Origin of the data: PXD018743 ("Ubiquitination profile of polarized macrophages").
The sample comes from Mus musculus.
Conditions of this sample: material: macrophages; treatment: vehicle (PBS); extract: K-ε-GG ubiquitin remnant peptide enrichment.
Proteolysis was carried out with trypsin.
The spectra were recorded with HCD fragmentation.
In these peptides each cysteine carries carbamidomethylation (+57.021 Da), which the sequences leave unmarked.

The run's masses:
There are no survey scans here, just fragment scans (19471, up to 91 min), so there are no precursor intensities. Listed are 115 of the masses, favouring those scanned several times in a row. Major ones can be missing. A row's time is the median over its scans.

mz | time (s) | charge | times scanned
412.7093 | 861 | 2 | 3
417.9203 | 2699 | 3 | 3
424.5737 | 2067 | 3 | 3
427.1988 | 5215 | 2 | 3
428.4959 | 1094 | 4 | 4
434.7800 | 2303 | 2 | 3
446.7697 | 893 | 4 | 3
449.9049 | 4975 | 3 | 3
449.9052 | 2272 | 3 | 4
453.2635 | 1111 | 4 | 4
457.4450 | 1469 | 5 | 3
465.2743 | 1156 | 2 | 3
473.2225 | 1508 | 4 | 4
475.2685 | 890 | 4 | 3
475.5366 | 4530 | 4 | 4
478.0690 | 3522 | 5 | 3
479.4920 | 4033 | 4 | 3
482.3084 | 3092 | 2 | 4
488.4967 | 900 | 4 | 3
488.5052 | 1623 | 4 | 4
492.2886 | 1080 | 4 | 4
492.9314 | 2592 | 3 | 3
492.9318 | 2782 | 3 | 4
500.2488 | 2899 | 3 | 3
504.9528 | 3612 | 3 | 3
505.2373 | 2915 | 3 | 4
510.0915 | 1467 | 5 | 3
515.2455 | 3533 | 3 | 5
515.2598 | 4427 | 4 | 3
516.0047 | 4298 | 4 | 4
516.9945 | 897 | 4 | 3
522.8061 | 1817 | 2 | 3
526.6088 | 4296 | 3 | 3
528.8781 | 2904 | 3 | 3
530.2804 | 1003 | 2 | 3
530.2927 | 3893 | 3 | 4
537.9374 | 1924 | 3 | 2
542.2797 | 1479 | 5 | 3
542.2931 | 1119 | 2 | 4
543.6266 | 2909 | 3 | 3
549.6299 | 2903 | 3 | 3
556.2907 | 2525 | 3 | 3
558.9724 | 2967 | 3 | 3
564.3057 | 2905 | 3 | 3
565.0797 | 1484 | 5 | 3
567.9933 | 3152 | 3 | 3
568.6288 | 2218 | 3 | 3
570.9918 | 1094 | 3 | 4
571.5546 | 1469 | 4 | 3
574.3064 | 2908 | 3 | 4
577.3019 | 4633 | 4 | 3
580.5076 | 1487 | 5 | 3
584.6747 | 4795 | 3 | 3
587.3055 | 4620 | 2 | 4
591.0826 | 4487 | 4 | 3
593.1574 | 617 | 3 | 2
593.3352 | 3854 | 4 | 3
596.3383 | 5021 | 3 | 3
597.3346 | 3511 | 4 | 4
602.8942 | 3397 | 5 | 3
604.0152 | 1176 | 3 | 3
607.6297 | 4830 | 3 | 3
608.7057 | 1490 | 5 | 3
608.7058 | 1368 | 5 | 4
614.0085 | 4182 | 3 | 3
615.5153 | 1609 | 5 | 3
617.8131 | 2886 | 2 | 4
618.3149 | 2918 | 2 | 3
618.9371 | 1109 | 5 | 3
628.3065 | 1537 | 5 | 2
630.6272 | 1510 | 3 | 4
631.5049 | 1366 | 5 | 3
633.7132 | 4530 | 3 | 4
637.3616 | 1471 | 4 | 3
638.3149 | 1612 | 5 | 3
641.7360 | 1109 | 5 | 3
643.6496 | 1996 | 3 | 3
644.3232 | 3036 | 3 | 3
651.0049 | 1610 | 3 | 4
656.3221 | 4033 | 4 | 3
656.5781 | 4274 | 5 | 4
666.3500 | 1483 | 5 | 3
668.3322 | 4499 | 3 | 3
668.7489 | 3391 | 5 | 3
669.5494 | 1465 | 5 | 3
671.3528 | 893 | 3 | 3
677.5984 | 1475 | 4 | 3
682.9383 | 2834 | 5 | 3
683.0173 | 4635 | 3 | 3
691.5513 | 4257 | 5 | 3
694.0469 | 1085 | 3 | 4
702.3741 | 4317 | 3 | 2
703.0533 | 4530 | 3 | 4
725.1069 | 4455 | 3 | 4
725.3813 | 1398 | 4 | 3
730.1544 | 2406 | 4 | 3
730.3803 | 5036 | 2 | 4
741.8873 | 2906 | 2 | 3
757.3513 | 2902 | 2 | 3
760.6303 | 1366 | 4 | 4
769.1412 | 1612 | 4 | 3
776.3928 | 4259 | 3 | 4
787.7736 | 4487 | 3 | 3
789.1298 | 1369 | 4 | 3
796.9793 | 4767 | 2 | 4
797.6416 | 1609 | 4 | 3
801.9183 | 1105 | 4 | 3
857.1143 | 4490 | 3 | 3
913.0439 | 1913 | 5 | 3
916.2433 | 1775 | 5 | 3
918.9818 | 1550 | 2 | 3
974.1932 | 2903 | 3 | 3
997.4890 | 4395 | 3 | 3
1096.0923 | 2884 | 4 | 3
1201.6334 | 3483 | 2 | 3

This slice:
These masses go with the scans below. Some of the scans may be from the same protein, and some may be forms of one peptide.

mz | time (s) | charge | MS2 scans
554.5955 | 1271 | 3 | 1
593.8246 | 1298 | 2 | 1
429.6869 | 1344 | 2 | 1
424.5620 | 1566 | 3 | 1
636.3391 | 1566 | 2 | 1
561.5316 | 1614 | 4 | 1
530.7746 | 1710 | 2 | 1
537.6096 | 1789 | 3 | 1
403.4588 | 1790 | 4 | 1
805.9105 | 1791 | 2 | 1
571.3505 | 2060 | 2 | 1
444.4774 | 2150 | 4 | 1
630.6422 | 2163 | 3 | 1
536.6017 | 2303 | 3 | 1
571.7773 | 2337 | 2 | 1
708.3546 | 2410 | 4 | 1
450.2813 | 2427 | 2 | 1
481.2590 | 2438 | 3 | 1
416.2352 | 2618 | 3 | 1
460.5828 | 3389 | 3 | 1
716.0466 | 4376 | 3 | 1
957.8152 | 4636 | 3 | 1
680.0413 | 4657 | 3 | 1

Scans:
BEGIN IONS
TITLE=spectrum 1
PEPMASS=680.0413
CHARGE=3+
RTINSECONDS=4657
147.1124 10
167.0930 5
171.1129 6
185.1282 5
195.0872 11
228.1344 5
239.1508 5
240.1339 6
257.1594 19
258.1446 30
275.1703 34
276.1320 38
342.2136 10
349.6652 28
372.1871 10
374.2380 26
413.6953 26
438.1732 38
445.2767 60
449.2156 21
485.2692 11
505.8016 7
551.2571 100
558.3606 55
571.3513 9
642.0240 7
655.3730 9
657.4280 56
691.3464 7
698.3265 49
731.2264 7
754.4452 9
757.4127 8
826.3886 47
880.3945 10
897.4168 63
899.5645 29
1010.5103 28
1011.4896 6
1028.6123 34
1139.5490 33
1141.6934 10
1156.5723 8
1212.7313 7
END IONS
Sequence: HGNEIFQALEK(gg)VIAVQK
Posterior probability: 0.99
Runners-up: -
From: Docking protein 2 (Dok2, O70469)
Matched peaks: 147.1124 y(1); 167.0930 a(2); 171.1129 int. AV; 185.1282 int. AL; 195.0872 b(2); 228.1344 int. VQ; 257.1594 y(2)-H2O; 258.1446 y(2)-NH3; 275.1703 y(2); 276.1320 b(5)²⁺; 342.2136 int. K(gg)V; 349.6652 b(6)²⁺; 372.1871 int. EK(gg); 374.2380 y(3); 413.6953 b(7)²⁺; 438.1732 b(4); 445.2767 y(4); 449.2156 b(8)²⁺; 485.2692 int. LEK(gg); 505.8016 y(8)-H2O²⁺; 551.2571 b(5); 558.3606 y(5); 571.3513 y(9)²⁺; 657.4280 y(6); 691.3464 b(11)²⁺; 698.3265 b(6); 826.3886 b(7); 880.3945 b(8)-NH3; 897.4168 b(8); 899.5645 y(7); 1010.5103 b(9); 1028.6123 y(8); 1139.5490 b(10); 1141.6934 y(9); 1212.7313 y(10)

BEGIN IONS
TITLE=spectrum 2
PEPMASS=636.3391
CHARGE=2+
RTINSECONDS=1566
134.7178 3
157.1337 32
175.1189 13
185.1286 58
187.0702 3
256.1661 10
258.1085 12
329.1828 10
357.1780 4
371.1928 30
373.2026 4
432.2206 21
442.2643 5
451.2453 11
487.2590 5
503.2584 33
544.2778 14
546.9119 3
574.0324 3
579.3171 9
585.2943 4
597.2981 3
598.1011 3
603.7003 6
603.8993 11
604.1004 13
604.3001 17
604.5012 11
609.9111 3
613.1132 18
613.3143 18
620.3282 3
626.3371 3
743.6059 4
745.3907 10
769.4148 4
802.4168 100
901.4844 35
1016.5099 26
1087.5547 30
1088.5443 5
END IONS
Sequence: LAADVGK(gg)AGAER
Posterior probability: 0.99
Runners-up: -
From: ADP/ATP translocase 2 (Slc25a5, P51881)
Matched peaks: 157.1337 a(2); 175.1189 y(1); 185.1286 b(2); 187.0702 int. AD; 256.1661 b(3); 258.1085 int. AAD; 357.1780 int. AADV; 371.1928 b(4); 373.2026 y(6)²⁺; 432.2206 y(4); 451.2453 y(8)²⁺; 503.2584 y(5); 544.2778 y(10)²⁺; 745.3907 y(6); 769.4148 b(7); 802.4168 y(7); 901.4844 y(8); 1016.5099 y(9); 1087.5547 y(10)

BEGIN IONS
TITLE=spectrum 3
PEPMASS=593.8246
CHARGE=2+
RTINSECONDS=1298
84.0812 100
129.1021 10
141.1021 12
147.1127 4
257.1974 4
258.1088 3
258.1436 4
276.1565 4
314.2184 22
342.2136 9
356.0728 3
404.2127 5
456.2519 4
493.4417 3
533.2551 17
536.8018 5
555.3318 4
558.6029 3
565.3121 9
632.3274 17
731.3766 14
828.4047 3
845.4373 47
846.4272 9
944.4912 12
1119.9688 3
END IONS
Sequence: K(gg)VNVVEQEK
Posterior probability: 0.99
Runners-up: -
From: Alpha-enolase (Eno1, P17182)
Matched peaks: 84.0812 immonium K-NH3; 129.1021 y(1)-H2O; 147.1127 y(1); 258.1088 int. EQ; 258.1436 y(2)-H2O; 276.1565 y(2); 314.2184 a(2); 342.2136 b(2); 404.2127 y(3); 456.2519 b(3); 533.2551 y(4); 555.3318 b(4); 632.3274 y(5); 828.4047 y(7)-NH3; 845.4373 y(7); 944.4912 y(8)

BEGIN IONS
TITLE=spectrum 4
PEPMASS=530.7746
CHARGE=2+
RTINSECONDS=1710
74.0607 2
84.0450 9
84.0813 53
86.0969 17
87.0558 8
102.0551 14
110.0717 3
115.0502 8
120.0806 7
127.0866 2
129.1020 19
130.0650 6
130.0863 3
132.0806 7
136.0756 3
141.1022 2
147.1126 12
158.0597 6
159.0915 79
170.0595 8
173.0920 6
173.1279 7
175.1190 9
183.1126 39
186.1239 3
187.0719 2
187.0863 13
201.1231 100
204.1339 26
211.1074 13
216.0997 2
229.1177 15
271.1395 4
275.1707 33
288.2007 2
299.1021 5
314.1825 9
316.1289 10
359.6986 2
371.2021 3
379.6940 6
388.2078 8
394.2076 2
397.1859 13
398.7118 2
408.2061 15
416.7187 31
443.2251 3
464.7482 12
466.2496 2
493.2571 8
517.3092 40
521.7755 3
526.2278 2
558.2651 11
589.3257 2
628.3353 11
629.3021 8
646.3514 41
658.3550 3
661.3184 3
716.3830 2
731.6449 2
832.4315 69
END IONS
Sequence: EVWEK(gg)AGK
Posterior probability: 0.99
Runners-up: -
From: Long-chain specific acyl-CoA dehydrogenase, mitochondrial (Acadl, P51174)
Matched peaks: 84.0450 immonium E-H2O; 84.0813 immonium K-NH3; 102.0551 a(1); 129.1020 y(1)-H2O; 130.0863 y(1)-NH3; 147.1126 y(1); 159.0915 immonium W; 186.1239 y(2)-H2O; 201.1231 a(2); 204.1339 y(2); 211.1074 b(2)-H2O; 229.1177 b(2); 275.1707 y(3); 314.1825 int. K(gg)A; 316.1289 int. WE; 371.2021 int. K(gg)AG; 397.1859 b(3)-H2O; 408.2061 y(6)-NH3²⁺; 416.7187 y(6)²⁺; 443.2251 int. EK(gg)A; 466.2496 y(7)²⁺; 517.3092 y(4); 526.2278 b(4)-H2O; 558.2651 int. WEK(gg); 628.3353 y(5)-H2O; 629.3021 int. WEK(gg)A; 646.3514 y(5); 832.4315 y(6)

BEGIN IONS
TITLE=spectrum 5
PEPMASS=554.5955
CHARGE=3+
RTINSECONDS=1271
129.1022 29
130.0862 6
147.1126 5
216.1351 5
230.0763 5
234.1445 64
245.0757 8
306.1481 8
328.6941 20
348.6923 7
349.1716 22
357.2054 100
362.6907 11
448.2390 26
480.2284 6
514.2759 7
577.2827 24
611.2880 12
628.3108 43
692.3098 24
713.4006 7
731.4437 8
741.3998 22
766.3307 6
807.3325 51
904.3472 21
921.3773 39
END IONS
Sequence: RK(gg)DNLNDDEVDSK
Posterior probability: 0.99
Runners-up: -
From: Tyrosine-protein kinase Lyn (Lyn, P25911)
Matched peaks: 129.1022 y(1)-H2O; 130.0862 y(1)-NH3; 147.1126 y(1); 216.1351 y(2)-H2O; 230.0763 int. DN; 234.1445 y(2); 245.0757 int. DE; 306.1481 b(4)-NH3²⁺; 349.1716 y(3); 362.6907 b(5)-NH3²⁺; 448.2390 y(4); 514.2759 b(3); 577.2827 y(5); 611.2880 b(4)-NH3; 628.3108 b(4); 692.3098 y(6); 713.4006 a(5); 741.3998 b(5); 807.3325 y(7); 904.3472 y(8)-NH3; 921.3773 y(8)

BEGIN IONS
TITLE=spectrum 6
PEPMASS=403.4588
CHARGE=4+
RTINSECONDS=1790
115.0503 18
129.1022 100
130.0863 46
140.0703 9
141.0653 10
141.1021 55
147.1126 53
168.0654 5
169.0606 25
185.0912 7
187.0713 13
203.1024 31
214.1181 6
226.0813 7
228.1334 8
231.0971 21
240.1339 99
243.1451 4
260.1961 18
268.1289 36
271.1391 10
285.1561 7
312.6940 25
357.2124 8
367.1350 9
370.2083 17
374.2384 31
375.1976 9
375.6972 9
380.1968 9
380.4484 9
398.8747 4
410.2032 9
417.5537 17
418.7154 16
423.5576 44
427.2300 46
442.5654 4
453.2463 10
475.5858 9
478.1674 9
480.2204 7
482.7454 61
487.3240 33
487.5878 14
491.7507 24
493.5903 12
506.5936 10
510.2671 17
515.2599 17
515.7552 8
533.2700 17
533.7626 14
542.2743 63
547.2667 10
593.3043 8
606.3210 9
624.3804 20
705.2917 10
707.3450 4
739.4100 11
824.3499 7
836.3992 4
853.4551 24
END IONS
Sequence: EGVK(gg)TENDHINLK
Posterior probability: 0.99
Runners-up: -
From: Small ubiquitin-related modifier 3 (Sumo3, Q9Z172)
Matched peaks: 129.1022 y(1)-H2O; 130.0863 y(1)-NH3; 147.1126 y(1); 169.0606 b(2)-H2O; 187.0713 b(2); 203.1024 int. TE-CO; 228.1334 int. IN; 231.0971 int. TE; 260.1961 y(2); 268.1289 b(3)-H2O; 285.1561 y(7)³⁺; 312.6940 y(5)²⁺; 357.2124 y(3)-NH3; 367.1350 int. NDH; 370.2083 y(6)²⁺; 374.2384 y(3); 418.7154 y(7)-NH3²⁺; 427.2300 y(7)²⁺; 442.5654 y(10)³⁺; 475.5858 y(11)³⁺; 480.2204 int. NDHI; 482.7454 y(8)-H2O²⁺; 487.3240 y(4); 491.7507 y(8)²⁺; 510.2671 b(4)-H2O; 533.2700 y(9)-H2O²⁺; 533.7626 y(9)-NH3²⁺; 542.2743 y(9)²⁺; 624.3804 y(5); 739.4100 y(6); 853.4551 y(7)

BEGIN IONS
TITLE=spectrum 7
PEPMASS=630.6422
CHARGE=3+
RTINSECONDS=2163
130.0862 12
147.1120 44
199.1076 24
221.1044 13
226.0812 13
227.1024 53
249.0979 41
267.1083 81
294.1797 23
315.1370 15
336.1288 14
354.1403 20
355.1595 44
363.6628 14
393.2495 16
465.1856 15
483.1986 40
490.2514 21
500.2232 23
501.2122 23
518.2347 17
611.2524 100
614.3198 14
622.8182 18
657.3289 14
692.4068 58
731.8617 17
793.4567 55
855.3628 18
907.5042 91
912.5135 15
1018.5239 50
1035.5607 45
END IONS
Sequence: EHSFQPEQNTGK(gg)VFK
Posterior probability: 0.99
Runners-up: -
From: WD repeat-containing protein 18 (Wdr18, Q4VBE8)
Matched peaks: 130.0862 y(1)-NH3; 147.1120 y(1); 199.1076 int. PE-CO; 227.1024 int. PE; 249.0979 b(2)-H2O; 267.1083 b(2); 294.1797 y(2); 315.1370 b(5)²⁺; 336.1288 b(3)-H2O; 354.1403 b(3); 355.1595 int. QPE; 363.6628 b(6)²⁺; 393.2495 y(3); 483.1986 b(4)-H2O; 500.2232 int. HSFQ; 501.2122 b(4); 611.2524 b(5)-H2O; 622.8182 y(10)-NH3²⁺; 692.4068 y(5); 793.4567 y(6); 855.3628 b(7); 907.5042 y(7); 1018.5239 y(8)-NH3; 1035.5607 y(8)

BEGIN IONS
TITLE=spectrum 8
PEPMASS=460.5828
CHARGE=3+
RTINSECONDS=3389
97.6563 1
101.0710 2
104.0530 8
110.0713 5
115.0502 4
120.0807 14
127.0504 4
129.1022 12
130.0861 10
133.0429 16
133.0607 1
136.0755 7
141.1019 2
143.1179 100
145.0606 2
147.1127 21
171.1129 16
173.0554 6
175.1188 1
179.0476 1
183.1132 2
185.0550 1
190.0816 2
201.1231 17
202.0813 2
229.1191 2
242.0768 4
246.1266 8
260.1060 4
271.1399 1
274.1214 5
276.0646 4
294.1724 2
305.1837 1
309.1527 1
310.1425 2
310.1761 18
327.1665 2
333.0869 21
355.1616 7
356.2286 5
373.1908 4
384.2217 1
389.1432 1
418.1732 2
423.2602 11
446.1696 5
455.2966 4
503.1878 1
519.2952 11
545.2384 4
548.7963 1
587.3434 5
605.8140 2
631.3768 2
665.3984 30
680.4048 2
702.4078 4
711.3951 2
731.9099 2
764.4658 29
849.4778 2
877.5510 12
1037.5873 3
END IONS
Sequence: GLGDCLVK(gg)IYK
Posterior probability: 0.99
Runners-up: -
From: ADP/ATP translocase 2 (Slc25a5, P51881)
Matched peaks: 129.1022 y(1)-H2O; 130.0861 y(1)-NH3; 133.0429 immonium C(cam); 136.0755 immonium Y; 143.1179 a(2); 145.0606 int. GD-CO; 147.1127 y(1); 171.1129 b(2); 173.0554 int. GD; 246.1266 int. CL-CO; 274.1214 int. CL; 276.0646 int. DC; 310.1761 y(2); 333.0869 int. GDC; 356.2286 int. K(gg)I; 373.1908 int. CLV; 423.2602 y(3); 446.1696 int. LGDC; 455.2966 int. LVK(gg); 503.1878 b(5); 519.2952 y(7)²⁺; 665.3984 y(4); 764.4658 y(5); 877.5510 y(6); 1037.5873 y(7)

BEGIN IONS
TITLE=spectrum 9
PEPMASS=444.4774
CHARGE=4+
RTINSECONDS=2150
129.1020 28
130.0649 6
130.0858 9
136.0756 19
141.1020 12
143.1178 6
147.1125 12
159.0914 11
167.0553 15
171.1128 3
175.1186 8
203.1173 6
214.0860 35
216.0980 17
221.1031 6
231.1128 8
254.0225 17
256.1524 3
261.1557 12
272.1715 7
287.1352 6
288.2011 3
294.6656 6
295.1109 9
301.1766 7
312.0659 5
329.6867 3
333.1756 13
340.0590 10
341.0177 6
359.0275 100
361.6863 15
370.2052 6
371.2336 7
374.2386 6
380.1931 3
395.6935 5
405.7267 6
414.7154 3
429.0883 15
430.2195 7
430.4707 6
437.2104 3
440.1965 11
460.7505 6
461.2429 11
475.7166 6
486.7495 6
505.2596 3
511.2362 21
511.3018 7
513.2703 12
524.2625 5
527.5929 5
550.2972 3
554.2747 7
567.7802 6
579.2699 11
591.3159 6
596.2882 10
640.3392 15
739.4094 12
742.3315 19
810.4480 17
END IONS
Sequence: FM(ox)GK(gg)GVSQAVEHINK
Posterior probability: 0.99
Runners-up: -
From: Alpha-enolase (Eno1, P17182)
Matched peaks: 129.1020 y(1)-H2O; 130.0858 y(1)-NH3; 147.1125 y(1); 231.1128 b(2)-CH4SO; 256.1524 y(4)²⁺; 261.1557 y(2); 287.1352 int. SQA; 295.1109 b(2); 370.2052 y(6)²⁺; 374.2386 y(3); 380.1931 int. EHI; 405.7267 y(7)²⁺; 437.2104 int. AVEH; 460.7505 y(8)-H2O²⁺; 461.2429 y(8)-NH3²⁺; 511.3018 y(4); 513.2703 y(9)²⁺; 591.3159 y(11)²⁺; 640.3392 y(5); 739.4094 y(6); 810.4480 y(7)

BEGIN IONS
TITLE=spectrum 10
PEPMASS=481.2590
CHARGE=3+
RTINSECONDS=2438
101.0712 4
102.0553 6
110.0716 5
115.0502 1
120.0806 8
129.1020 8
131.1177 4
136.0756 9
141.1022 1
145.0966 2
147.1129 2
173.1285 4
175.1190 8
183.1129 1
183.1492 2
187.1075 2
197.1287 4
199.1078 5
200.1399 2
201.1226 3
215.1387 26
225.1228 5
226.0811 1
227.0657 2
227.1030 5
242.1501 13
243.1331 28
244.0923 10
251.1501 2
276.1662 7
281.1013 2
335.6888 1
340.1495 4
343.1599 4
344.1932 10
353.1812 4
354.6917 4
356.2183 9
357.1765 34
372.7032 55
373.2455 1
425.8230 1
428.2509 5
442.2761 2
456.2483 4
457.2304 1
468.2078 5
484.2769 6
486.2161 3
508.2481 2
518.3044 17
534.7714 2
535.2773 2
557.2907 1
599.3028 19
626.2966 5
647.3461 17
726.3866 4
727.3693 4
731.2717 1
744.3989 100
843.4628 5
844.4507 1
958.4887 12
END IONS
Sequence: LELQDVPEK(gg)TR
Posterior probability: 0.99
Runners-up: -
From: Docking protein 2 (Dok2, O70469)
Matched peaks: 101.0712 immonium Q; 102.0553 immonium E; 175.1190 y(1); 197.1287 int. VP; 199.1078 int. PE-CO; 215.1387 a(2); 225.1228 b(2)-H2O; 227.1030 int. PE; 242.1501 int. LQ; 243.1331 b(2); 244.0923 int. QD; 276.1662 y(2); 343.1599 int. QDV; 344.1932 int. K(gg)T; 356.2183 b(3); 357.1765 int. LQD; 372.7032 y(5)²⁺; 456.2483 int. LQDV; 484.2769 b(4); 486.2161 int. ELQD; 518.3044 y(3); 534.7714 y(8)-H2O²⁺; 535.2773 y(8)-H2O²⁺ M+1; 599.3028 b(5); 647.3461 y(4); 726.3866 y(5)-H2O; 727.3693 y(5)-NH3; 744.3989 y(5); 843.4628 y(6); 958.4887 y(7)

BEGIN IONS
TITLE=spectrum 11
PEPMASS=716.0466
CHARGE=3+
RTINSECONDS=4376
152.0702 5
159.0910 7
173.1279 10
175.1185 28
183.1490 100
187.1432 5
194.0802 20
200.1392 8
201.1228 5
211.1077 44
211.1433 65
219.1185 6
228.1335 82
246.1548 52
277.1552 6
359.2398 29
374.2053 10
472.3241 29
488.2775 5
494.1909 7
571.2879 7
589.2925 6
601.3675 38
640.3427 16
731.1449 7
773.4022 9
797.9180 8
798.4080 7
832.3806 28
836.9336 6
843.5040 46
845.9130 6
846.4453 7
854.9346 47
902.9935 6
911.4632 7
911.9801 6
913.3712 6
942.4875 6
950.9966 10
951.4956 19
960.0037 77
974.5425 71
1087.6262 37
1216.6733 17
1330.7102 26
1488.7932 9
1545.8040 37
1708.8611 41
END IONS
Sequence: VQPIYGGTNEIMK(gg)ELIAR
Posterior probability: 0.99
Runners-up: -
From: Long-chain specific acyl-CoA dehydrogenase, mitochondrial (Acadl, P51174)
Matched peaks: 175.1185 y(1); 183.1490 int. PI-CO; 200.1392 a(2); 211.1077 b(2)-NH3; 211.1433 int. PI; 228.1335 b(2); 246.1548 y(2); 277.1552 int. IY; 359.2398 y(3); 374.2053 int. PIY; 472.3241 y(4); 589.2925 int. PIYGGT; 601.3675 y(5); 640.3427 b(6)-H2O; 798.4080 b(8)-H2O; 843.5040 y(6); 854.9346 y(14)²⁺; 942.4875 b(16)-NH3²⁺; 950.9966 b(16)²⁺; 951.4956 y(16)-NH3²⁺; 960.0037 y(16)²⁺; 974.5425 y(7); 1087.6262 y(8); 1216.6733 y(9); 1330.7102 y(10); 1488.7932 y(12); 1545.8040 y(13); 1708.8611 y(14)

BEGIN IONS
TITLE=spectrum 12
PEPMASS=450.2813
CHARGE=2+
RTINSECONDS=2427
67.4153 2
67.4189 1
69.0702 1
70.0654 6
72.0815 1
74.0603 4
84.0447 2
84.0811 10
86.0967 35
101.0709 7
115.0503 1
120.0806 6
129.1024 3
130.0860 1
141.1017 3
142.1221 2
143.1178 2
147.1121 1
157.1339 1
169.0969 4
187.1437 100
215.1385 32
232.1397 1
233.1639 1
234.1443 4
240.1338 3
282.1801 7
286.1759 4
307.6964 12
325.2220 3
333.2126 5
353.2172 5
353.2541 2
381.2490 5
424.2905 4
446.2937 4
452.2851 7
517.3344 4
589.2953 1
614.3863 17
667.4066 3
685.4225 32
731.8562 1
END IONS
Sequence: TIAPALVSK
Posterior probability: 0.99
Runners-up: -
From: Alpha-enolase (Eno1, P17182)
Matched peaks: 70.0654 immonium P; 72.0815 immonium V; 74.0603 a(1); 84.0811 immonium K-NH3; 86.0967 immonium L/I; 129.1024 y(1)-H2O; 130.0860 y(1)-NH3; 141.1017 int. AP-CO; 147.1121 y(1); 169.0969 int. AP; 187.1437 a(2); 215.1385 b(2); 234.1443 y(2); 240.1338 int. APA; 282.1801 int. IAP; 286.1759 b(3); 307.6964 y(6)²⁺; 333.2126 y(3); 353.2172 int. IAPA; 381.2490 int. PALV; 446.2937 y(4); 517.3344 y(5); 614.3863 y(6); 667.4066 y(7)-H2O; 685.4225 y(7)

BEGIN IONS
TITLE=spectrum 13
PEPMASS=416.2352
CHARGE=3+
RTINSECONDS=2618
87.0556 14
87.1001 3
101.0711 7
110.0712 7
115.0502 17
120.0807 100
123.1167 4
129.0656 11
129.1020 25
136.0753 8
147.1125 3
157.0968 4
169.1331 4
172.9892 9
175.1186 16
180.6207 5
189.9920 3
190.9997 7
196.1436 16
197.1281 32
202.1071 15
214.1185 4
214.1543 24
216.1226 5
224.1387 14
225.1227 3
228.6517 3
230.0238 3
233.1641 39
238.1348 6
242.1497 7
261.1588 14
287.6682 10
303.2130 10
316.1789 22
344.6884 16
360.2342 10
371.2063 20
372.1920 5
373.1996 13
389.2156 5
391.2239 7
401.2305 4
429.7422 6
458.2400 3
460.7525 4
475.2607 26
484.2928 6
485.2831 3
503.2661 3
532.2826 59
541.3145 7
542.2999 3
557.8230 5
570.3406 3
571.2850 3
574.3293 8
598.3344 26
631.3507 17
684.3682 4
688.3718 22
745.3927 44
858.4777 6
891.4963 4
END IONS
Sequence: QIFLGGVDK(gg)R
Posterior probability: 0.99
Runners-up: -
From: ADP/ATP translocase 2 (Slc25a5, P51881)
Matched peaks: 87.0556 int. GG-CO; 101.0711 a(1); 115.0502 int. GG; 120.0807 immonium F; 129.1020 int. GV-CO; 157.0968 int. GV; 175.1186 y(1); 214.1185 int. GGV; 214.1543 a(2); 224.1387 b(2)-H2O; 225.1227 b(2)-NH3; 233.1641 int. IF-CO; 242.1497 b(2); 261.1588 int. IF; 316.1789 y(4)²⁺; 344.6884 y(5)²⁺; 371.2063 b(3)-H2O; 372.1920 b(3)-NH3; 373.1996 y(6)²⁺; 389.2156 b(3); 429.7422 y(7)²⁺; 484.2928 b(4)-H2O; 532.2826 y(3); 541.3145 b(5)-H2O; 542.2999 b(5)-NH3; 598.3344 b(6)-H2O; 631.3507 y(4); 688.3718 y(5); 745.3927 y(6); 858.4777 y(7)

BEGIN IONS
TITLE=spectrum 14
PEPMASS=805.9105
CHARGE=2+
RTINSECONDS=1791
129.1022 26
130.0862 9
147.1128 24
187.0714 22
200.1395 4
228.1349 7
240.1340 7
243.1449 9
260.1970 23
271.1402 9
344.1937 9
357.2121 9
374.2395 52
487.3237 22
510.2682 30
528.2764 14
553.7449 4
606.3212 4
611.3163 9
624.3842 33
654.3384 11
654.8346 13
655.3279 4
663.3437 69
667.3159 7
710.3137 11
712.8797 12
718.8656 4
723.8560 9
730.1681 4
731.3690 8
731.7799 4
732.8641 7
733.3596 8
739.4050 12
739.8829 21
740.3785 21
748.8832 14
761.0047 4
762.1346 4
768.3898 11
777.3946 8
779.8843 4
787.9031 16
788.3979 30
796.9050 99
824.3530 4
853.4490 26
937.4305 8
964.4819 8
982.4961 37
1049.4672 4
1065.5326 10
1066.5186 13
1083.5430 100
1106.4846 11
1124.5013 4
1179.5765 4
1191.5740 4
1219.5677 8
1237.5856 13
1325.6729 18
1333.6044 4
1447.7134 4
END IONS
The same neutral mass as scan 6, in a different charge state and at about the same time. Shared peaks include that scan's b(2), y(1), y(2), y(3), y(4), y(5), y(6) and y(7).
Sequence: EGVK(gg)TENDHINLK
Posterior probability: 0.99
Runners-up: -
From: Small ubiquitin-related modifier 3 (Sumo3, Q9Z172)
Matched peaks: 129.1022 y(1)-H2O; 130.0862 y(1)-NH3; 147.1128 y(1); 187.0714 b(2); 200.1395 int. IN-CO; 228.1349 int. IN; 260.1970 y(2); 344.1937 int. K(gg)T; 357.2121 y(3)-NH3; 374.2395 y(3); 487.3237 y(4); 510.2682 b(4)-H2O; 528.2764 b(4); 553.7449 b(9)-H2O²⁺; 611.3163 b(5)-H2O; 624.3842 y(5); 654.3384 y(10)-H2O²⁺; 654.8346 y(10)-NH3²⁺; 663.3437 y(10)²⁺; 667.3159 b(11)-H2O²⁺; 712.8797 y(11)²⁺; 723.8560 b(12)-H2O²⁺; 732.8641 b(12)²⁺; 733.3596 b(12)²⁺ M+1; 739.4050 y(6); 796.9050 precursor-H2O²⁺; 853.4490 y(7); 964.4819 y(8)-H2O; 982.4961 y(8); 1065.5326 y(9)-H2O; 1066.5186 y(9)-NH3; 1083.5430 y(9); 1106.4846 b(9)-H2O; 1124.5013 b(9); 1219.5677 b(10)-H2O; 1237.5856 b(10); 1325.6729 y(10); 1333.6044 b(11)-H2O

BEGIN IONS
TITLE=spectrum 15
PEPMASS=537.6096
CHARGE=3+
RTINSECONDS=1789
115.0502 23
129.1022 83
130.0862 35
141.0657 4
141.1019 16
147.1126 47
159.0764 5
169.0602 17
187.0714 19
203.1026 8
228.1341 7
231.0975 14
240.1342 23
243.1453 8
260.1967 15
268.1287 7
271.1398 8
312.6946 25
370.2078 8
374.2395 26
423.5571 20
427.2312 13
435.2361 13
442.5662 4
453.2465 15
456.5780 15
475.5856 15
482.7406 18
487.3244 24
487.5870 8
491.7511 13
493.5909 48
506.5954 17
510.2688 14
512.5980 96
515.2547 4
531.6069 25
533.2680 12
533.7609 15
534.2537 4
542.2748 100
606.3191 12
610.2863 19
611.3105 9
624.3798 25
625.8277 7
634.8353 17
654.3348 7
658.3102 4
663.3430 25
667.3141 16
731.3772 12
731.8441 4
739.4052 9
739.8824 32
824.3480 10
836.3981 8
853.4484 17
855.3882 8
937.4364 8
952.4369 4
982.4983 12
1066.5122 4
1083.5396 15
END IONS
The same neutral mass as scan 14, in a different charge state and at about the same time. Shared peaks include scan 14's y(3), y(4), y(5), y(6), y(7), y(8), y(9) and y(10)²⁺.
Sequence: EGVK(gg)TENDHINLK
Posterior probability: 0.99
Runners-up: -
From: Small ubiquitin-related modifier 3 (Sumo3, Q9Z172)
Matched peaks: 129.1022 y(1)-H2O; 130.0862 y(1)-NH3; 147.1126 y(1); 159.0764 a(2); 169.0602 b(2)-H2O; 187.0714 b(2); 203.1026 int. TE-CO; 228.1341 int. IN; 231.0975 int. TE; 260.1967 y(2); 268.1287 b(3)-H2O; 312.6946 y(5)²⁺; 370.2078 y(6)²⁺; 374.2395 y(3); 427.2312 y(7)²⁺; 442.5662 y(10)³⁺; 475.5856 y(11)³⁺; 482.7406 y(8)-H2O²⁺; 487.3244 y(4); 491.7511 y(8)²⁺; 510.2688 b(4)-H2O; 531.6069 precursor-H2O³⁺; 533.2680 y(9)-H2O²⁺; 533.7609 y(9)-NH3²⁺; 542.2748 y(9)²⁺; 610.2863 b(10)-H2O²⁺; 611.3105 b(5)-H2O; 624.3798 y(5); 654.3348 y(10)-H2O²⁺; 663.3430 y(10)²⁺; 667.3141 b(11)-H2O²⁺; 739.4052 y(6); 853.4484 y(7); 855.3882 b(7)-NH3; 982.4983 y(8); 1066.5122 y(9)-NH3; 1083.5396 y(9)

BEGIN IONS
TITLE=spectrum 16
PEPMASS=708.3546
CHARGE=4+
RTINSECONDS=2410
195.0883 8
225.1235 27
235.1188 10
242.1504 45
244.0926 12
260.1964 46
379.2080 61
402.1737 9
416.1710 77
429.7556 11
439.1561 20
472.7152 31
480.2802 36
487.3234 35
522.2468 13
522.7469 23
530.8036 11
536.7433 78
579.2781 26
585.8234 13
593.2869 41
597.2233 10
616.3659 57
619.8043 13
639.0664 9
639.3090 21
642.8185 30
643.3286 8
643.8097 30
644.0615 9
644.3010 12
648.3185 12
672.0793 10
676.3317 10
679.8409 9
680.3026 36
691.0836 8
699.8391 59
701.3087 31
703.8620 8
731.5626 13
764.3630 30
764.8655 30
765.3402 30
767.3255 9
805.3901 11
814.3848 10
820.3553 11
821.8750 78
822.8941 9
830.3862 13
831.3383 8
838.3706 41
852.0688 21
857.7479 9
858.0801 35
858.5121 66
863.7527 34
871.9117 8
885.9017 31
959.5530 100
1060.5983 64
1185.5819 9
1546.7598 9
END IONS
Sequence: LQHGEDSAPHIVNEDQTTK(gg)ENLIK
Posterior probability: 0.99
Runners-up: -
From: Gamma-tubulin complex component 5 (Tubgcp5, Q8BKN5)
Matched peaks: 195.0883 int. HG; 225.1235 b(2)-NH3; 235.1188 int. PH; 242.1504 b(2); 244.0926 int. NE; 260.1964 y(2); 379.2080 b(3); 429.7556 y(6)²⁺; 439.1561 int. HGED; 480.2802 y(7)²⁺; 487.3234 y(4); 530.8036 y(8)²⁺; 536.7433 b(10)²⁺; 585.8234 y(9)-H2O²⁺; 593.2869 b(11)²⁺; 616.3659 y(5); 642.8185 b(12)²⁺; 680.3026 b(6); 699.8391 b(13)²⁺; 764.3630 b(14)²⁺; 764.8655 b(14)²⁺ M+1; 767.3255 b(7); 820.3553 b(8)-H2O; 821.8750 b(15)²⁺; 838.3706 b(8); 857.7479 b(22)³⁺; 858.5121 y(6); 863.7527 y(22)³⁺; 885.9017 b(16)²⁺; 959.5530 y(7); 1060.5983 y(8); 1546.7598 y(12)

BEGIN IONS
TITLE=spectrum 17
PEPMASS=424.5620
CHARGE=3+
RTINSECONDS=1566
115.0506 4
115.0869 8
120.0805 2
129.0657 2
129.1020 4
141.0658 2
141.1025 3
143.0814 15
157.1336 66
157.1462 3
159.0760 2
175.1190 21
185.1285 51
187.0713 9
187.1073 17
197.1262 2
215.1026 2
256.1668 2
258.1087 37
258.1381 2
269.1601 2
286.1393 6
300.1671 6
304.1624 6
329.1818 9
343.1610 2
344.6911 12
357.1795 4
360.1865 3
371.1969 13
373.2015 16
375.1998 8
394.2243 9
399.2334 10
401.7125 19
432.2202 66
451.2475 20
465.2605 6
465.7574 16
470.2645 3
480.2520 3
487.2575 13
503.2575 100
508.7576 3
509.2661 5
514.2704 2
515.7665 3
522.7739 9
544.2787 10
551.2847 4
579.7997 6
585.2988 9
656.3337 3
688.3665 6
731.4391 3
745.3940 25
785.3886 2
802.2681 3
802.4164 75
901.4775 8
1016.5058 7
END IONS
Same neutral mass as scan 2, at another charge and at about the same time. Shared peaks include that scan's y(5), y(6), y(6)²⁺, y(7), y(8), y(8)²⁺, y(9) and y(10)²⁺.
Sequence: LAADVGK(gg)AGAER
Posterior probability: 0.99
Runners-up: -
From: ADP/ATP translocase 2 (Slc25a5, P51881)
Matched peaks: 115.0869 int. AA-CO; 129.0657 int. AG; 143.0814 int. AA; 157.1336 a(2); 159.0760 int. AD-CO; 175.1190 y(1); 185.1285 b(2); 187.0713 int. AD; 187.1073 int. DV-CO; 215.1026 int. DV; 256.1668 b(3); 258.1087 int. AAD; 286.1393 int. ADV; 300.1671 int. GK(gg); 304.1624 y(2); 343.1610 int. ADVG; 357.1795 int. AADV; 371.1969 b(4); 373.2015 y(6)²⁺; 375.1998 y(3); 399.2334 int. VGK(gg); 401.7125 y(7)²⁺; 432.2202 y(4); 451.2475 y(8)²⁺; 470.2645 b(5); 503.2575 y(5); 508.7576 y(9)²⁺; 509.2661 b(6)-H2O; 544.2787 y(10)²⁺; 579.7997 y(11)²⁺; 745.3940 y(6); 785.3886 y(7)-NH3; 802.4164 y(7); 901.4775 y(8); 1016.5058 y(9)

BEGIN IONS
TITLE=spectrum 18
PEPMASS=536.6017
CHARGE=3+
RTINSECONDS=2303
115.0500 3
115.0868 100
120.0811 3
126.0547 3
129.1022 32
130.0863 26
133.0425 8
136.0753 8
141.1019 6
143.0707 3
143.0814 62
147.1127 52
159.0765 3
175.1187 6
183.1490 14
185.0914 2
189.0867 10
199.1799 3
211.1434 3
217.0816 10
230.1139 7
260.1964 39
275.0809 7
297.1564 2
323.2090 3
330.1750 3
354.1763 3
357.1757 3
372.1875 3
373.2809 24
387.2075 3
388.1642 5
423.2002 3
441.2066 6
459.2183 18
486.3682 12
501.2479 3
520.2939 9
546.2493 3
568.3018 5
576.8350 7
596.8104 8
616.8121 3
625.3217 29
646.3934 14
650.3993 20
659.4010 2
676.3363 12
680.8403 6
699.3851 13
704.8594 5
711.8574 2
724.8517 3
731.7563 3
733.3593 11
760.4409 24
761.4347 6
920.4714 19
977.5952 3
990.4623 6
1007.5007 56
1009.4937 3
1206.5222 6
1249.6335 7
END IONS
Sequence: AASEK(gg)SCNCLLLK
Posterior probability: 0.99
Runners-up: -
From: Alpha-enolase (Eno1, P17182)
Matched peaks: 115.0868 a(2); 129.1022 y(1)-H2O; 130.0863 y(1)-NH3; 133.0425 immonium C(cam); 143.0814 b(2); 147.1127 y(1); 159.0765 int. AS; 189.0867 int. SE-CO; 217.0816 int. SE; 230.1139 b(3); 260.1964 y(2); 275.0809 int. CN; 330.1750 int. K(gg)S; 354.1763 int. EK(gg)-H2O; 372.1875 int. EK(gg); 373.2809 y(3); 387.2075 int. CLL; 388.1642 int. NCL; 441.2066 int. SEK(gg)-H2O; 459.2183 int. SEK(gg); 486.3682 y(4); 501.2479 int. NCLL; 546.2493 int. SEK(gg)S; 616.8121 y(9)-NH3²⁺; 625.3217 y(9)²⁺; 646.3934 y(5); 680.8403 y(10)-H2O²⁺; 724.8517 y(11)-NH3²⁺; 733.3593 y(11)²⁺; 760.4409 y(6); 920.4714 y(7); 990.4623 y(8)-NH3; 1007.5007 y(8); 1249.6335 y(9)

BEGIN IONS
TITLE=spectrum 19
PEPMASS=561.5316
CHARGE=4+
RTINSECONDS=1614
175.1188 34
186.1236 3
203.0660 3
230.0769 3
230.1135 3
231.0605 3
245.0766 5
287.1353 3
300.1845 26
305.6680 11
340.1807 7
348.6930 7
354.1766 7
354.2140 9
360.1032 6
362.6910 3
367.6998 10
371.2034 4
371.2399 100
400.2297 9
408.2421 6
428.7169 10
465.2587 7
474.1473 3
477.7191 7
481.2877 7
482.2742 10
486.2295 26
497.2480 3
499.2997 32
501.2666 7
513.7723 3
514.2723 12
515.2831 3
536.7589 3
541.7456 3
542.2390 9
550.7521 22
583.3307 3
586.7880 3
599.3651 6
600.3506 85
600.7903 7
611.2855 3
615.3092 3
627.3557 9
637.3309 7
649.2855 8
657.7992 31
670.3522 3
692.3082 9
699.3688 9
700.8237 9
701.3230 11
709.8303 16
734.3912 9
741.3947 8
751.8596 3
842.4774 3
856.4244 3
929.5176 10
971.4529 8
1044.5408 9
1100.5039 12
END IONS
Sequence: RKDNLNDDEVDSK(gg)TQPVR
Posterior probability: 0.99
Runners-up: -
From: Tyrosine-protein kinase Lyn (Lyn, P25911)
Matched peaks: 175.1188 y(1); 186.1236 y(3)²⁺; 203.0660 int. DS; 230.0769 int. DN; 230.1135 int. TQ; 231.0605 int. DD; 245.0766 int. DE; 305.6680 b(5)-NH3²⁺; 354.2140 y(3)-NH3; 360.1032 int. DDE; 362.6910 b(6)-NH3²⁺; 371.2034 b(6)²⁺; 371.2399 y(3); 400.2297 b(3); 428.7169 b(7)²⁺; 465.2587 y(7)²⁺; 474.1473 int. NDDE; 477.7191 b(8)-NH3²⁺; 481.2877 y(4)-H2O; 482.2742 y(4)-NH3; 486.2295 b(8)²⁺; 497.2480 b(4)-NH3; 499.2997 y(4); 513.7723 y(8)-H2O²⁺; 514.2723 b(4); 541.7456 b(9)-H2O²⁺; 542.2390 b(9)-NH3²⁺; 550.7521 b(9)²⁺; 599.3651 a(5); 600.3506 y(5); 627.3557 b(5); 649.2855 b(11)-NH3²⁺; 657.7992 b(11)²⁺; 692.3082 b(12)-H2O²⁺; 701.3230 b(12)²⁺; 741.3947 b(6); 751.8596 y(12)²⁺; 842.4774 y(6); 856.4244 b(7); 929.5176 y(7); 971.4529 b(8); 1044.5408 y(8); 1100.5039 b(9)

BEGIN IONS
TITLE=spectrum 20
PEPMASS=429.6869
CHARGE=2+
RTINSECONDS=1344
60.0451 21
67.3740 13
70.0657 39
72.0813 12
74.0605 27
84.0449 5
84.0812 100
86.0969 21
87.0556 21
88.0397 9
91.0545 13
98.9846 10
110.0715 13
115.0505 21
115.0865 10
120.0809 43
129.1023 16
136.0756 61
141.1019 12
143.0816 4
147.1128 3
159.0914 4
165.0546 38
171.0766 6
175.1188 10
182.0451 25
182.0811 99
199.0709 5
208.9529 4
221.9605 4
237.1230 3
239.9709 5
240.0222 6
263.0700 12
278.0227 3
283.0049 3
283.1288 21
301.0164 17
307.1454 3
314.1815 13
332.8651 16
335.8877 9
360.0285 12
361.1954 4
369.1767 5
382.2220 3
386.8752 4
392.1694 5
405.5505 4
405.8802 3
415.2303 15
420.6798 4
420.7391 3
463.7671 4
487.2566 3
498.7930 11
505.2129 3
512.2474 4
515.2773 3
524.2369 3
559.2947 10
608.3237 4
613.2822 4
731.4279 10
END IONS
Sequence: none found

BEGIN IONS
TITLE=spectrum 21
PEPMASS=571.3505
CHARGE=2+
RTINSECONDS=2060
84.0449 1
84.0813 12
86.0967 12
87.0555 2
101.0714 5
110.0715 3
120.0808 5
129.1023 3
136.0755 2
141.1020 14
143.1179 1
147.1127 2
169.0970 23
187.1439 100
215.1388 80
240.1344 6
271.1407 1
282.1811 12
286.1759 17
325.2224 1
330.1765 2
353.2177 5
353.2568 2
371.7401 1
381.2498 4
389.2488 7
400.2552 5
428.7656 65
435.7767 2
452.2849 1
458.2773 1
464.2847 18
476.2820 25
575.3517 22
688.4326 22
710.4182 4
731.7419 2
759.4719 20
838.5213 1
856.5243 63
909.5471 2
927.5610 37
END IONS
Relative to scan 12, this peptide measures about 242.14 Da heavier. Shared peaks include scan 12's b(2), b(3) and y(1). Moved by the same mass: that scan's y(2) to 476.2820 (y(3) here), y(3) to 575.3517 (y(4) here), y(4) to 688.4326 (y(5) here), y(5) to 759.4719 (y(6) here), y(6) to 856.5243 (y(7) here).
Sequence: TIAPALVSK(gg)K
Posterior probability: 0.99
Runners-up: -
From: Alpha-enolase (Eno1, P17182)
Matched peaks: 84.0813 immonium K-NH3; 86.0967 immonium L/I; 129.1023 y(1)-H2O; 141.1020 int. AP-CO; 147.1127 y(1); 169.0970 int. AP; 187.1439 a(2); 215.1388 b(2); 240.1344 int. APA; 282.1811 int. IAP; 286.1759 b(3); 330.1765 int. SK(gg); 353.2177 int. IAPA; 381.2498 int. PALV; 389.2488 y(2); 428.7656 y(7)²⁺; 464.2847 y(8)²⁺; 476.2820 y(3); 575.3517 y(4); 688.4326 y(5); 710.4182 int. PALVSK(gg); 759.4719 y(6); 838.5213 y(7)-H2O; 856.5243 y(7); 909.5471 y(8)-H2O; 927.5610 y(8)

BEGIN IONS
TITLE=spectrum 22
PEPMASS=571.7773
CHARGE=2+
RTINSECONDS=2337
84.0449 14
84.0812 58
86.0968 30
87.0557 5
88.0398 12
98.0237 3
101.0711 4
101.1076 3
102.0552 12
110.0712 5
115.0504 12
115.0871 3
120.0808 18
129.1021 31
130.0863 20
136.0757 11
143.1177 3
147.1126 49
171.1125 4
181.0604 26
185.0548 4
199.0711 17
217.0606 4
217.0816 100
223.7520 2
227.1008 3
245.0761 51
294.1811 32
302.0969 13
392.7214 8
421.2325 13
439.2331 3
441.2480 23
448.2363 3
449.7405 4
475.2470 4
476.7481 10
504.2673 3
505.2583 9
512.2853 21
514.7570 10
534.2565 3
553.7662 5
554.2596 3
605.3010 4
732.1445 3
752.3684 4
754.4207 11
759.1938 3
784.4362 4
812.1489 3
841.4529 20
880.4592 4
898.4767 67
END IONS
Sequence: DEGSK(gg)AFFK
Posterior probability: 0.99
Runners-up: -
From: ADP/ATP translocase 2 (Slc25a5, P51881)
Matched peaks: 84.0449 immonium E-H2O; 84.0812 immonium K-NH3; 88.0398 a(1); 101.1076 immonium K; 102.0552 immonium E; 120.0808 immonium F; 129.1021 y(1)-H2O; 130.0863 y(1)-NH3; 147.1126 y(1); 217.0816 a(2); 245.0761 b(2); 294.1811 y(2); 302.0969 b(3); 421.2325 y(6)²⁺; 441.2480 y(3); 449.7405 y(7)²⁺; 505.2583 y(8)-H2O²⁺; 512.2853 y(4); 754.4207 y(5); 841.4529 y(6); 880.4592 y(7)-H2O; 898.4767 y(7)

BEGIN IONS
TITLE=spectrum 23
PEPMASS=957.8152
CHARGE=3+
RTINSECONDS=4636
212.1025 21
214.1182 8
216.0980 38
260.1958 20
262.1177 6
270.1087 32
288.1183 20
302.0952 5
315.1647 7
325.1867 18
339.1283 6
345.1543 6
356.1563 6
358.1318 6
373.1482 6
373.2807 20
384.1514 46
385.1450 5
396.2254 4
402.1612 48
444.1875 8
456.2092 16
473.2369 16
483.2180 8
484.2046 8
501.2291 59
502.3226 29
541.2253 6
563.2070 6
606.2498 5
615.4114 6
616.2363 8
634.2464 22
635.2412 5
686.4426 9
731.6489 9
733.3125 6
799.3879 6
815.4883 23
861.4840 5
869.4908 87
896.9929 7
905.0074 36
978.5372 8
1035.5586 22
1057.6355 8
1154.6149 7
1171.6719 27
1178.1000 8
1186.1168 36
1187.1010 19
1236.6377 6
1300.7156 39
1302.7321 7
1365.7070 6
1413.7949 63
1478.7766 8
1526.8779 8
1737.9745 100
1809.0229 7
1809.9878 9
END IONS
Sequence: DATNVGDEGGFAPNILENK(gg)EALELLK
Posterior probability: 0.99
Runners-up: -
From: Alpha-enolase (Eno1, P17182)
Matched peaks: 212.1025 int. PN; 214.1182 int. NV; 216.0980 int. TN; 260.1958 y(2); 262.1177 int. GGF; 270.1087 b(3)-H2O; 288.1183 b(3); 315.1647 int. TNV; 325.1867 int. PNI; 373.2807 y(3); 384.1514 b(4)-H2O; 396.2254 int. APNI; 402.1612 b(4); 473.2369 a(5); 483.2180 b(5)-H2O; 484.2046 b(5)-NH3; 501.2291 b(5); 502.3226 y(4); 541.2253 b(6)-NH3; 615.4114 y(5); 686.4426 y(6); 815.4883 y(7); 869.4908 y(14)²⁺; 905.0074 y(15)²⁺; 978.5372 y(16)²⁺; 1035.5586 y(18)²⁺; 1057.6355 y(8); 1171.6719 y(9); 1186.1168 y(21)²⁺; 1300.7156 y(10); 1413.7949 y(11); 1526.8779 y(12); 1737.9745 y(14); 1809.0229 y(15)

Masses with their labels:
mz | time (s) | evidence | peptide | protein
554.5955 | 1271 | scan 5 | RK(gg)DNLNDDEVDSK | Lyn
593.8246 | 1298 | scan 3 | K(gg)VNVVEQEK | Eno1
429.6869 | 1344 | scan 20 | not assigned | -
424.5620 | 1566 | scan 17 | LAADVGK(gg)AGAER | Slc25a5
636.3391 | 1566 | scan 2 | LAADVGK(gg)AGAER | Slc25a5
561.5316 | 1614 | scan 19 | RKDNLNDDEVDSK(gg)TQPVR | Lyn
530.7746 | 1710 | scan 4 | EVWEK(gg)AGK | Acadl
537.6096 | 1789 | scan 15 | EGVK(gg)TENDHINLK | Sumo3
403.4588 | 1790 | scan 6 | EGVK(gg)TENDHINLK | Sumo3
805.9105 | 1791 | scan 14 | EGVK(gg)TENDHINLK | Sumo3
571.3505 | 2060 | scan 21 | TIAPALVSK(gg)K | Eno1
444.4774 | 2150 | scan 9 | FM(ox)GK(gg)GVSQAVEHINK | Eno1
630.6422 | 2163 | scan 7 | EHSFQPEQNTGK(gg)VFK | Wdr18
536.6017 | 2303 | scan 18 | AASEK(gg)SCNCLLLK | Eno1
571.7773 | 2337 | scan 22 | DEGSK(gg)AFFK | Slc25a5
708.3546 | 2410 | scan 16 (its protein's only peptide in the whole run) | LQHGEDSAPHIVNEDQTTK(gg)ENLIK | Tubgcp5 (rests on one peptide)
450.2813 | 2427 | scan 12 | TIAPALVSK | Eno1
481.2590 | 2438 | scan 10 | LELQDVPEK(gg)TR | Dok2
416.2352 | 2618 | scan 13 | QIFLGGVDK(gg)R | Slc25a5
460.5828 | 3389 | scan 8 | GLGDCLVK(gg)IYK | Slc25a5
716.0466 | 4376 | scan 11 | VQPIYGGTNEIMK(gg)ELIAR | Acadl
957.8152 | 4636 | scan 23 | DATNVGDEGGFAPNILENK(gg)EALELLK | Eno1
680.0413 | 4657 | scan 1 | HGNEIFQALEK(gg)VIAVQK | Dok2

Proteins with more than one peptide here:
- Scans 1 and 10: 2 peptides of Docking protein 2 (Dok2, O70469). These scans cover residues 44-54 and 232-248 of its 412 residues.
- Scans 2, 8, 13, 17 and 22: 4 peptides of ADP/ATP translocase 2 (Slc25a5, P51881). These scans cover residues 97-106, 141-152, 156-166 and 264-272 of its 298 residues.
- Scans 3, 9, 12, 18, 21 and 23: 6 peptides of Alpha-enolase (Eno1, P17182). These scans cover residues 57-89, 203-228 and 331-343 of its 434 residues.
- Scans 4 and 11: 2 peptides of Long-chain specific acyl-CoA dehydrogenase, mitochondrial (Acadl, P51174). These scans cover residues 88-95 and 407-424 of its 430 residues.
- Scans 5 and 19: 2 peptides of Tyrosine-protein kinase Lyn (Lyn, P25911). These scans cover residues 8-25 of its 512 residues.